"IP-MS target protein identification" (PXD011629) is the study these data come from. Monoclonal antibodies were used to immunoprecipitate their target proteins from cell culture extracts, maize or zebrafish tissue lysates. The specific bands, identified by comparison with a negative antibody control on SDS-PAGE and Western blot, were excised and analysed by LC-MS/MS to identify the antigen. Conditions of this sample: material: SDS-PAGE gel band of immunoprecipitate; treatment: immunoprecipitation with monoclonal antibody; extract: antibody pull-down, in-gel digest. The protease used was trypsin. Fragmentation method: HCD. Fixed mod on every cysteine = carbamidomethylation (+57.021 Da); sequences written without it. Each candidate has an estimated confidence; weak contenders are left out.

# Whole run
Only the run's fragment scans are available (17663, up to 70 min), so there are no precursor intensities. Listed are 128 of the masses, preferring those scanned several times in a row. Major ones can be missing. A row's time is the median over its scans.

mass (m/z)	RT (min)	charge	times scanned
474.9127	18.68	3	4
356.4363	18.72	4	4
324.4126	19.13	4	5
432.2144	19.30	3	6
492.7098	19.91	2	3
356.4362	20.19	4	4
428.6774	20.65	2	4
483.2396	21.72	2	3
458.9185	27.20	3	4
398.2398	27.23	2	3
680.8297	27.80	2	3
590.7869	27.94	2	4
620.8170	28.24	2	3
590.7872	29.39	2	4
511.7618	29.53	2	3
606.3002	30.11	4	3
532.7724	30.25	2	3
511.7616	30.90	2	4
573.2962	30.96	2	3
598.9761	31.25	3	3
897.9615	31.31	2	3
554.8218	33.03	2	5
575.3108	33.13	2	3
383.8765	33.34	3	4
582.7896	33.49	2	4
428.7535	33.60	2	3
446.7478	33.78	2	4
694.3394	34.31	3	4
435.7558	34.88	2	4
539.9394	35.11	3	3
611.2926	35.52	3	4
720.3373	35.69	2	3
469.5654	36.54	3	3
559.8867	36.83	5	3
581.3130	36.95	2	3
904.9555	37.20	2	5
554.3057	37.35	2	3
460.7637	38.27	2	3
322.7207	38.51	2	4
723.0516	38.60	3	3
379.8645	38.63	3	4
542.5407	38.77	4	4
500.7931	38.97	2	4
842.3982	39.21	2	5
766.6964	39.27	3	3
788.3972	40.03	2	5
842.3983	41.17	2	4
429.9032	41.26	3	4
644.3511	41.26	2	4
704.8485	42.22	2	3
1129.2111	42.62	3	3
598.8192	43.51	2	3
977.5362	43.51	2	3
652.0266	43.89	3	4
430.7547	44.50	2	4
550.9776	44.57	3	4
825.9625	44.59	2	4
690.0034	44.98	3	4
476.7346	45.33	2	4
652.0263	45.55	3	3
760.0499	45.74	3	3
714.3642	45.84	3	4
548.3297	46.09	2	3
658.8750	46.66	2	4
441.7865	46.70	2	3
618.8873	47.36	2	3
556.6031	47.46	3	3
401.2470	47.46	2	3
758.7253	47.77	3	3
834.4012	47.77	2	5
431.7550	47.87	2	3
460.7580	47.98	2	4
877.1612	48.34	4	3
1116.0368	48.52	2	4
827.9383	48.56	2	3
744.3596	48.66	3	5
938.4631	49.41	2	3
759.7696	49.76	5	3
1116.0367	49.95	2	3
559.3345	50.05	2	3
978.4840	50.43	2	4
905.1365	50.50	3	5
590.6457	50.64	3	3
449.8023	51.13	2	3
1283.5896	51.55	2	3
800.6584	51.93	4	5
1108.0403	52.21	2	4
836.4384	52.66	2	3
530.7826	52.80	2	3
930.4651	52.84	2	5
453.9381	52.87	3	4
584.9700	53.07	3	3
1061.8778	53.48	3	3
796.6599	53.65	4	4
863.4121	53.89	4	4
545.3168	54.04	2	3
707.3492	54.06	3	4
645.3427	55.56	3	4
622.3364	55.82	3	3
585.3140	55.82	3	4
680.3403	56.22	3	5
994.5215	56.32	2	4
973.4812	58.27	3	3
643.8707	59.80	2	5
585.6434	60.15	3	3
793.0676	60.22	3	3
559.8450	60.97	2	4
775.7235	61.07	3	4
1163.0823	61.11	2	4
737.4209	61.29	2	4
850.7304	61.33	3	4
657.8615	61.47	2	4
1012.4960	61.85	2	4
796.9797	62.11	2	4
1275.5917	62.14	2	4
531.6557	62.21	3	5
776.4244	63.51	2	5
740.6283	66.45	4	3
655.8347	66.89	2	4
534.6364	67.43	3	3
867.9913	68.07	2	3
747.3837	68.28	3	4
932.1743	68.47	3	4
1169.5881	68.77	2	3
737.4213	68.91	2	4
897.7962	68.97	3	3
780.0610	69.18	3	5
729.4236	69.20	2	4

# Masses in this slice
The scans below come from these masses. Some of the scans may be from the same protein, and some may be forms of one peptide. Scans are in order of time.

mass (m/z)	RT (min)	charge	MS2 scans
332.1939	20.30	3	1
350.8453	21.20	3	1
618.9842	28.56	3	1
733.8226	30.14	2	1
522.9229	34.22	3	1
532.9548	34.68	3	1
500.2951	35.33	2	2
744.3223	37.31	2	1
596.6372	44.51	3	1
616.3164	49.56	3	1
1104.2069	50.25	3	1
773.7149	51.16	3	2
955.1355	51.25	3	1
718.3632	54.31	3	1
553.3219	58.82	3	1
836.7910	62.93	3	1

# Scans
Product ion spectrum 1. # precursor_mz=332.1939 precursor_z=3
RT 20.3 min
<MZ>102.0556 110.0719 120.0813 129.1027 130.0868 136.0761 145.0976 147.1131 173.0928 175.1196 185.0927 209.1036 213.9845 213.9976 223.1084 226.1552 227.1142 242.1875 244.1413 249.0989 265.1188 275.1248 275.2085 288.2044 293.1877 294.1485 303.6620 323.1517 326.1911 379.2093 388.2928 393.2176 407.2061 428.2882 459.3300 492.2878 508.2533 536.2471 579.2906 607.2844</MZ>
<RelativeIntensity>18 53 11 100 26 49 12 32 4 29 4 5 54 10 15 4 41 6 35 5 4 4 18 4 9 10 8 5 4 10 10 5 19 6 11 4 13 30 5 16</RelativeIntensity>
Top candidate: SRYEALKK
Certainty: confident, 99%
Protein: HAUS augmin-like complex subunit 6 (HAUS6, Q7Z4H7, Homo sapiens)
Fragment annotation:
  147.1131 y1
  275.2085 y2
  388.2928 y3
  459.3300 y4
  244.1413 b2
  407.2061 b3
  536.2471 b4
  607.2844 b5
  129.1027 y1-H2O
  130.0868 y1-NH3
  227.1142 b2-NH3
  379.2093 a3
  508.2533 a4
  579.2906 a5
  326.1911 prec-H2O 3+
  242.1875 int LK
  102.0556 imm. E
  136.0761 imm. Y

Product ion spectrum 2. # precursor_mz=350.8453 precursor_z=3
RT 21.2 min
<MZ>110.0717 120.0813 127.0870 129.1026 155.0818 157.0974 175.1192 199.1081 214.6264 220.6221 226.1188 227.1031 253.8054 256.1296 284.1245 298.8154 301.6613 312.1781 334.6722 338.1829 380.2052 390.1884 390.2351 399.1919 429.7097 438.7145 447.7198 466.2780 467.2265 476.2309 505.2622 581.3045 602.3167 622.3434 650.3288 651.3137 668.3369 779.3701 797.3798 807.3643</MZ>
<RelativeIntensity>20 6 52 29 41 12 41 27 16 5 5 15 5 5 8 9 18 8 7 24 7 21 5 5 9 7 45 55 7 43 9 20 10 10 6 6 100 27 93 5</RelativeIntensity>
Top candidate: no reliable match

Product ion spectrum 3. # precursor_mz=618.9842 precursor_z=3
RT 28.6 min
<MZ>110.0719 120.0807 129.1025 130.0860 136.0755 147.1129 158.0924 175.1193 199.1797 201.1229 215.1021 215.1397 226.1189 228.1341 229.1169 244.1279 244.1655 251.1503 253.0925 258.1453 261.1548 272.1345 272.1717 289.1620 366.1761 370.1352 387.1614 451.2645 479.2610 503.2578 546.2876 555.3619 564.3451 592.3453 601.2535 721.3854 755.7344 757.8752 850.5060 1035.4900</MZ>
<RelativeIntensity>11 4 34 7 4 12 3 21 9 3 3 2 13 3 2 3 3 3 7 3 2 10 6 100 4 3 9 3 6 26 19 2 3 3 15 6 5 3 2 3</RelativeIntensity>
Top candidate: ILDHLEVSCNKPSTNK
Certainty: fairly confident, 90%
Protein: HAUS augmin-like complex subunit 6 (HAUS6, Q7Z4H7, Homo sapiens)
Fragment annotation:
  147.1129 y1
  261.1548 y2
  546.2876 y5
  1035.4900 y9
  479.2610 b4
  592.3453 b5
  721.3854 b6
  129.1025 y1-H2O
  130.0860 y1-NH3
  244.1279 y2-NH3
  199.1797 a2
  451.2645 a4
  366.1761 int LDH
  110.0719 imm. H

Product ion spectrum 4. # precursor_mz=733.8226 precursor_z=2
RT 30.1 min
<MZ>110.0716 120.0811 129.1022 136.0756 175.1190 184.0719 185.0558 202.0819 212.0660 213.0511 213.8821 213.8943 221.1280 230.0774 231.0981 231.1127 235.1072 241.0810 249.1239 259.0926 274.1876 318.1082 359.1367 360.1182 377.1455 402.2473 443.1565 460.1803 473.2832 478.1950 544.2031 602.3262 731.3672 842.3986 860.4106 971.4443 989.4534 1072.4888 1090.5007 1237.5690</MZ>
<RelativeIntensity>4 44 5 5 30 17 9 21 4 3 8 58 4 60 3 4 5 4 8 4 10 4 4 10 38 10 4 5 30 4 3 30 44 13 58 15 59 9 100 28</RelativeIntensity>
Top candidate: NDFTEEEEAQVR
Certainty: confident, 99%
Protein: S-phase kinase-associated protein 1 (SKP1, P63208, Homo sapiens)
Fragment annotation:
  175.1190 y1
  274.1876 y2
  402.2473 y3
  473.2832 y4
  602.3262 y5
  731.3672 y6
  860.4106 y7
  989.4534 y8
  1090.5007 y9
  1237.5690 y10
  230.0774 b2
  377.1455 b3
  478.1950 b4
  842.3986 y7-H2O
  971.4443 y8-H2O
  1072.4888 y9-H2O
  212.0660 b2-H2O
  213.0511 b2-NH3
  359.1367 b3-H2O
  360.1182 b3-NH3
  460.1803 b4-H2O
  202.0819 a2
  221.1280 int FT-CO
  231.0981 int TE
  231.1127 int FT-H2O
  241.0810 int EE-H2O
  249.1239 int FT
  259.0926 int EE
  120.0811 imm. F

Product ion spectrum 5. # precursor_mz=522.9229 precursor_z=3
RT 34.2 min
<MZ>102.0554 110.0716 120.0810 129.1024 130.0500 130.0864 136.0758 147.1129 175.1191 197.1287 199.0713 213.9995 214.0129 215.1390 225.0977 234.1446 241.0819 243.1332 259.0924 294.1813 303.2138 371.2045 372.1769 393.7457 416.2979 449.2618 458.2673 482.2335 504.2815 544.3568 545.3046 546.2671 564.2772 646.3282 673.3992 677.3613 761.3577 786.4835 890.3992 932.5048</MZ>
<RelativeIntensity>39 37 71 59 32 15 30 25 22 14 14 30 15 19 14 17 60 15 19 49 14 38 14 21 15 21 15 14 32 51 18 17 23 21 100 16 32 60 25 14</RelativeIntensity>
Top candidate: KSNFSLEDFQHSK
Certainty: confident, 99%
Protein: 3-keto-steroid reductase/17-beta-hydroxysteroid dehydrogenase 7 (HSD17B7, P56937, Homo sapiens)
Fragment annotation:
  147.1129 y1
  234.1446 y2
  371.2045 y3
  646.3282 y5
  761.3577 y6
  890.3992 y7
  564.2772 b5
  677.3613 b6
  129.1024 y1-H2O
  130.0864 y1-NH3
  482.2335 y4-NH3
  372.1769 y6-H2O 2+
  546.2671 b5-H2O
  102.0554 imm. E
  110.0716 imm. H
  120.0810 imm. F

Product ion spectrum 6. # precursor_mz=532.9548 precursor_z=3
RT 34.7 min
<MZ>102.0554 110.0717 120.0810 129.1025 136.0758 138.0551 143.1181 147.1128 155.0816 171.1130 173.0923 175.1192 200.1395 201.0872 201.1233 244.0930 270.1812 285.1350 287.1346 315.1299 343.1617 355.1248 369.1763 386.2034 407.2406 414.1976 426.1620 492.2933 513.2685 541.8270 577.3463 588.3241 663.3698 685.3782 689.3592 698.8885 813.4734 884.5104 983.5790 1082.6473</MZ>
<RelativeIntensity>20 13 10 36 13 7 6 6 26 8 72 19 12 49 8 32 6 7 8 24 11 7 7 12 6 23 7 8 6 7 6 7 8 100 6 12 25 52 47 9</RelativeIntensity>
Top candidate: AEAGDAVVAKPGVWAR
Certainty: confident, 99%
Protein: Mitochondrial import inner membrane translocase subunit Tim29 (TIMM29, Q9BSF4, Homo sapiens)
Fragment annotation:
  175.1192 y1
  588.3241 y5
  685.3782 y6
  813.4734 y7
  407.2406 y7 2+
  884.5104 y8
  983.5790 y9
  492.2933 y9 2+
  1082.6473 y10
  541.8270 y10 2+
  577.3463 y11 2+
  663.3698 y13 2+
  698.8885 y14 2+
  201.0872 b2
  426.1620 b5-H2O
  173.0923 a2
  143.1181 int AV-CO
  155.0816 int PG
  171.1130 int AV
  200.1395 int AK
  244.0930 int AGD
  270.1812 int AVV
  315.1299 int AGDA
  343.1617 int GDAV
  102.0554 imm. E

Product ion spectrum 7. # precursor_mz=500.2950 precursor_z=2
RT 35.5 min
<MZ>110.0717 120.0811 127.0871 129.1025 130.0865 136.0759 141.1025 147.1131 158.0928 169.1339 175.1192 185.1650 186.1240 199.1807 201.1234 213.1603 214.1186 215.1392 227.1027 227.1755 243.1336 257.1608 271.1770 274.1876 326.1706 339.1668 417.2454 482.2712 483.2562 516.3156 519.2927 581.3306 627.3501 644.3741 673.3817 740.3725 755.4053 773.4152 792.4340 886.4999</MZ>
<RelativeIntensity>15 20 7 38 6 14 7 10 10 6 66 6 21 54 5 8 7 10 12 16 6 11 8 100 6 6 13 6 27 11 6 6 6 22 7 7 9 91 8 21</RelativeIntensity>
Top candidate: IIEQVLER
Certainty: fairly confident, 95%
Other possibilities: LIEQVLER - doubtful, 5%
The I/L forms fit the peaks equally well.
Protein: Vacuolar protein sorting-associated protein 33B (VPS33B, Q9H267, Homo sapiens)
Fragment annotation for the leading candidate:
  175.1192 y1
  417.2454 y3
  516.3156 y4
  644.3741 y5
  773.4152 y6
  886.4999 y7
  227.1755 b2
  158.0928 y1-NH3
  627.3501 y5-NH3
  755.4053 y6-H2O
  199.1807 a2
  185.1650 int VL-CO
  213.1603 int VL
  215.1392 int IE-CO
  243.1336 int IE

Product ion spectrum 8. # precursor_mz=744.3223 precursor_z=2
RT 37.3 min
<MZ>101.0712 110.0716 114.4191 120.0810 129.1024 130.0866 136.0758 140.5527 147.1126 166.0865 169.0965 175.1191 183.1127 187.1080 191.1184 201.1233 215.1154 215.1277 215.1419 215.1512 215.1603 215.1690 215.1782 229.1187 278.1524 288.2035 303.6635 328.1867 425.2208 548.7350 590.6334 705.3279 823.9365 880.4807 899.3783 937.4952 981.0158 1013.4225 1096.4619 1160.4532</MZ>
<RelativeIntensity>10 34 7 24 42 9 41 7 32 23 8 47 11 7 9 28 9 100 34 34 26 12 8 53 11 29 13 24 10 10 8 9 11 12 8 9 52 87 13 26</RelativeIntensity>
Top candidate: IDVM(+15.99)GGSEEEFMK
Certainty: confident, 99%
Protein: HAUS augmin-like complex subunit 6 (HAUS6, Q7Z4H7, Homo sapiens)
Fragment annotation:
  147.1126 y1
  278.1524 y2
  425.2208 y3
  899.3783 y7
  1013.4225 y9
  1160.4532 y10
  229.1187 b2
  328.1867 b3
  129.1024 y1-H2O
  130.0866 y1-NH3
  1096.4619 y10-CH4SO
  201.1233 a2
  120.0810 imm. F

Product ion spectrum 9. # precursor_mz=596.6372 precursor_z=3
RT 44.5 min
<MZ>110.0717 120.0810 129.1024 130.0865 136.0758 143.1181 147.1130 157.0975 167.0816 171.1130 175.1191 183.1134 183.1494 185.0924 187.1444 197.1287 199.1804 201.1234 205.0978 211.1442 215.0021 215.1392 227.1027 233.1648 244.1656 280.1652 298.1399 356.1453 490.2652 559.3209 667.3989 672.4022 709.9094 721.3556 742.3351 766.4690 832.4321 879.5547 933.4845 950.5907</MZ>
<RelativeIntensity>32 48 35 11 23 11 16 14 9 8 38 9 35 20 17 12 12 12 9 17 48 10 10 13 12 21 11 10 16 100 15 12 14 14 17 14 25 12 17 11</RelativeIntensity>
Top candidate: SPAESAAAGLTCLPSVTR
Certainty: fairly confident, 90%
Protein: Vesicle transport protein SFT2C (SFT2D3, Q587I9, Homo sapiens)
Fragment annotation:
  175.1191 y1
  559.3209 y5
  280.1652 y5 2+
  672.4022 y6
  832.4321 y7
  933.4845 y8
  185.0924 b2
  742.3351 b9
  167.0816 b2-H2O
  157.0975 a2
  298.1399 int PAE

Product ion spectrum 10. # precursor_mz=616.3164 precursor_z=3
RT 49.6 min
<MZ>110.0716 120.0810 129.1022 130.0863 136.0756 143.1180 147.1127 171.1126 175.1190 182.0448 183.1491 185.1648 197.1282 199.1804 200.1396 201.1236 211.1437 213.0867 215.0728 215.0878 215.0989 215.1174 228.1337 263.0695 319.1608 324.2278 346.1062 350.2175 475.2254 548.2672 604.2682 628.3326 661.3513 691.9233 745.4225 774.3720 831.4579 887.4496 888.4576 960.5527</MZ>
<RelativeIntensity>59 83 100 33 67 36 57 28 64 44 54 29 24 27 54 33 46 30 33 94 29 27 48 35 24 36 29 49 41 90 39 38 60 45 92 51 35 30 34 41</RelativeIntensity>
Top candidate: VIHMFSTAEGLLTQGDK
Certainty: confident, 99%
Protein: 3-keto-steroid reductase/17-beta-hydroxysteroid dehydrogenase 7 (HSD17B7, P56937, Homo sapiens)
Fragment annotation:
  147.1127 y1
  319.1608 y3
  548.2672 y5
  661.3513 y6
  831.4579 y8
  350.2175 b3
  628.3326 b5
  887.4496 b8
  129.1022 y1-H2O
  130.0863 y1-NH3
  185.1648 a2
  110.0716 imm. H
  120.0810 imm. F

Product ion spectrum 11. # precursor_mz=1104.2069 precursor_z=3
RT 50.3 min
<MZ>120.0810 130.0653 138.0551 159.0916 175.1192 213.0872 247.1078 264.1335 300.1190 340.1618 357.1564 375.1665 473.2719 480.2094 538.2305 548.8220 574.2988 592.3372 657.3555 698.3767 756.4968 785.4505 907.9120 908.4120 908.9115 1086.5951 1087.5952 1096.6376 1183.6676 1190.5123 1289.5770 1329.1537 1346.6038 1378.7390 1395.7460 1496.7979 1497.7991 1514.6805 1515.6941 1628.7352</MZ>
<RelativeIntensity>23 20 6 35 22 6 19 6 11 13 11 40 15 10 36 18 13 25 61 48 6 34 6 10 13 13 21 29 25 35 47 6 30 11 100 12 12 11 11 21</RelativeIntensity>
Top candidate: no confident match

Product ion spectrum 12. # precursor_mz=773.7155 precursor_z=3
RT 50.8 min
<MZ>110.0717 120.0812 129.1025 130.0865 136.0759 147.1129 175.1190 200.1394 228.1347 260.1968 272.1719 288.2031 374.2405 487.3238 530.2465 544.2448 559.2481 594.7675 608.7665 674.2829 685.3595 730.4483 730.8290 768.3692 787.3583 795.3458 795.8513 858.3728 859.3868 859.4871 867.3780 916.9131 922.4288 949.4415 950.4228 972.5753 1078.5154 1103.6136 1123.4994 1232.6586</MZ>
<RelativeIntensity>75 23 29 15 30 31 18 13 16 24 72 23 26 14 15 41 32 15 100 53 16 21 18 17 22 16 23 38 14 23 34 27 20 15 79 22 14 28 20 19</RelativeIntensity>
Top candidate: TREGN(+0.98)DLYHEMIESGVINLK
Certainty: fairly confident, 90%
Protein: ATP synthase F(1) complex subunit beta, mitochondrial (ATP5F1B, P06576, Homo sapiens)
Fragment annotation:
  147.1129 y1
  260.1968 y2
  374.2405 y3
  487.3238 y4
  730.4483 y7
  859.4871 y8
  972.5753 y9
  1103.6136 y10
  1232.6586 y11
  685.3595 y12 2+
  559.2481 b5
  787.3583 b7
  950.4228 b8
  544.2448 b9 2+
  608.7665 b10 2+
  730.8290 b12 2+
  795.3458 b13 2+
  867.3780 b15 2+
  916.9131 b16 2+
  129.1025 y1-H2O
  130.0865 y1-NH3
  858.3728 b15-H2O 2+
  922.4288 a8
  200.1394 int IN-CO
  228.1347 int IN
  110.0717 imm. H
  136.0759 imm. Y
  795.8513 b13 2+ iso1

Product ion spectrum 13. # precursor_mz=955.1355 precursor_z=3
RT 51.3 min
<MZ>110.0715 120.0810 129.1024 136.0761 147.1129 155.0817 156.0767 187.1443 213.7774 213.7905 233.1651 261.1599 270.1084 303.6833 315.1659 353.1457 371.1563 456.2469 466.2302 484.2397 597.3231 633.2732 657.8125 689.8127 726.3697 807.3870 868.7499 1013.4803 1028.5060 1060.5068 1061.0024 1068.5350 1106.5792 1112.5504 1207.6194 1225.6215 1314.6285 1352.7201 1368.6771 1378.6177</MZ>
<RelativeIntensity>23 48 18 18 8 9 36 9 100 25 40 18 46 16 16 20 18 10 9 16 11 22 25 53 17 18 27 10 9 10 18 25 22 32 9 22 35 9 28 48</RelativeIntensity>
Top candidate: IFPGDTILETGEVIPPM(+15.99)KEFPDQHH
Certainty: tentative, 40%
Protein: NADH dehydrogenase [ubiquinone] 1 beta subcomplex subunit 6 (NDUFB6, O95139, Homo sapiens), if the peptide is right
Fragment annotation:
  156.0767 y1
  633.2732 y5
  1378.6177 y11
  689.8127 y11 2+
  1060.5068 y18 2+
  261.1599 b2
  1314.6285 y11-CH4SO
  657.8125 y11-CH4SO 2+
  1028.5060 y18-CH4SO 2+
  233.1651 a2
  270.1084 int PGD
  371.1563 int PGDT
  484.2397 int PGDTI
  597.3231 int PGDTIL
  110.0715 imm. H
  120.0810 imm. F
  1061.0024 y18 2+ iso1

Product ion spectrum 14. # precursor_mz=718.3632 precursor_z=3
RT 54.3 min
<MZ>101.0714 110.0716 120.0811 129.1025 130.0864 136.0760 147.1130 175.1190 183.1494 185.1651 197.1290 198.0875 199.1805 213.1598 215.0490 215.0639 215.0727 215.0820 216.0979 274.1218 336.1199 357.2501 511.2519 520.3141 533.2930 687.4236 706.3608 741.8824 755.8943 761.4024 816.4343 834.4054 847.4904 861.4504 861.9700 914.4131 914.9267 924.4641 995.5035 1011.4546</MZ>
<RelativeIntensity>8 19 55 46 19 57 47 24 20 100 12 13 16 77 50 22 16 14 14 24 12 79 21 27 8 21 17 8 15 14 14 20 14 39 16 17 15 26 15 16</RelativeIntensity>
Top candidate: VLLCFSN(+0.98)GNHYDIVYPIK
Certainty: fairly confident, 85%
Protein: OTU domain-containing protein 4 (OTUD4, Q01804, Homo sapiens)
Fragment annotation:
  147.1130 y1
  357.2501 y3
  520.3141 y4
  847.4904 y7
  834.4054 y14 2+
  914.4131 y15 2+
  213.1598 b2
  129.1025 y1-H2O
  130.0864 y1-NH3
  185.1651 a2
  274.1218 int LC
  110.0716 imm. H
  120.0811 imm. F
  136.0760 imm. Y

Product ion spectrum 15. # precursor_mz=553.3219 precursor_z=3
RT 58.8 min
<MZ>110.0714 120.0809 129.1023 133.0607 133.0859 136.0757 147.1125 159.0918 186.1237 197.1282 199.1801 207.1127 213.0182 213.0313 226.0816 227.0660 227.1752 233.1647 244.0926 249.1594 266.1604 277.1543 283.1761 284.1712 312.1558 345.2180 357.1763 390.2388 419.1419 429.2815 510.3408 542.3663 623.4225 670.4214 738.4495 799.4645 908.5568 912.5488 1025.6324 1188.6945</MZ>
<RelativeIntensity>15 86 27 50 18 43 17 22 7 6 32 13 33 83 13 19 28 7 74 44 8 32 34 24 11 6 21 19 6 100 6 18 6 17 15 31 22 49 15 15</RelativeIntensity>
Top candidate: DQLIYLLEQLPGKK
Certainty: confident, 99%
Protein: Vacuolar protein sorting-associated protein 33B (VPS33B, Q9H267, Homo sapiens)
Fragment annotation:
  147.1125 y1
  429.2815 y4
  542.3663 y5
  670.4214 y6
  799.4645 y7
  912.5488 y8
  1025.6324 y9
  1188.6945 y10
  244.0926 b2
  357.1763 b3
  129.1023 y1-H2O
  226.0816 b2-H2O
  227.0660 b2-NH3
  283.1761 int PGK
  390.2388 int LIY
  136.0757 imm. Y

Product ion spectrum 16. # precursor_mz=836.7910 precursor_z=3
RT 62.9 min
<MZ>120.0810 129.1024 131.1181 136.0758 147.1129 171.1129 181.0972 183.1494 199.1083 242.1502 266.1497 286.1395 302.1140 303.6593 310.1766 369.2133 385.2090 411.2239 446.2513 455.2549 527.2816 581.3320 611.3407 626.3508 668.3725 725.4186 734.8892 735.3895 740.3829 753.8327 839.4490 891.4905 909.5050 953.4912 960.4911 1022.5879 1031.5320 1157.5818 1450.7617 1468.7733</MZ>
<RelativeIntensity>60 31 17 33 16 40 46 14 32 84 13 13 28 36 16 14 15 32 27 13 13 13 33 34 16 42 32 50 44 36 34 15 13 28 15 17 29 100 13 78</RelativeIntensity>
Top candidate: LQVGEVVTTIPTIGFNVETVTYK
Certainty: confident, 99%
Protein: ADP-ribosylation factor-like protein 1 (ARL1, P40616, Homo sapiens)
Fragment annotation:
  147.1129 y1
  310.1766 y2
  411.2239 y3
  611.3407 y5
  740.3829 y6
  839.4490 y7
  953.4912 y8
  1157.5818 y10
  1468.7733 y13
  734.8892 y13 2+
  242.1502 b2
  527.2816 b5
  626.3508 b6
  725.4186 b7
  129.1024 y1-H2O
  1450.7617 y13-H2O
  909.5050 b9-H2O
  1022.5879 b10-H2O
  171.1129 int IG
  181.0972 int PT-H2O
  199.1083 int PT
  286.1395 int VGE
  369.2133 int PTIG
  385.2090 int VGEV
  120.0810 imm. F
  136.0758 imm. Y
  735.3895 y13 2+ iso1

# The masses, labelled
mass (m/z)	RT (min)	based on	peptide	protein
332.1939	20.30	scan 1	SRYEALKK	HAUS6
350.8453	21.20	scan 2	unlabelled	-
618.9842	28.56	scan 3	ILDHLEVSCNKPSTNK	HAUS6
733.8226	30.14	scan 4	NDFTEEEEAQVR	SKP1
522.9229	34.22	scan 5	KSNFSLEDFQHSK	HSD17B7
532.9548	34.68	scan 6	AEAGDAVVAKPGVWAR	TIMM29
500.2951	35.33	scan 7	IIEQVLER	VPS33B
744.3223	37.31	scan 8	IDVM(+15.99)GGSEEEFMK	HAUS6
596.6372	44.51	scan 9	SPAESAAAGLTCLPSVTR	SFT2D3
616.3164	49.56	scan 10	VIHMFSTAEGLLTQGDK	HSD17B7
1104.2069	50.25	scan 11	unlabelled	-
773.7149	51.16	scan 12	TREGN(+0.98)DLYHEMIESGVINLK	ATP5F1B
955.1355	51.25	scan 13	IFPGDTILETGEVIPPM(+15.99)KEFPDQHH (only a guess)	NDUFB6, if the peptide is right
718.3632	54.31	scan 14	VLLCFSN(+0.98)GNHYDIVYPIK	OTUD4
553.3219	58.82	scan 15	DQLIYLLEQLPGKK	VPS33B
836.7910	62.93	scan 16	LQVGEVVTTIPTIGFNVETVTYK	ARL1

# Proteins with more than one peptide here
- Scans 1, 3 and 8: 3 peptides of HAUS augmin-like complex subunit 6 (HAUS6, Q7Z4H7, Homo sapiens). These scans cover residues 722-750 and 835-842 of its 955 residues.
- Scans 5 and 10: 2 peptides of 3-keto-steroid reductase/17-beta-hydroxysteroid dehydrogenase 7 (HSD17B7, P56937, Homo sapiens). These scans cover residues 113-129 and 176-188 of its 341 residues.
- Scans 7 and 15: 2 peptides of Vacuolar protein sorting-associated protein 33B (VPS33B, Q9H267, Homo sapiens). These scans cover residues 24-37 and 524-531 of its 617 residues.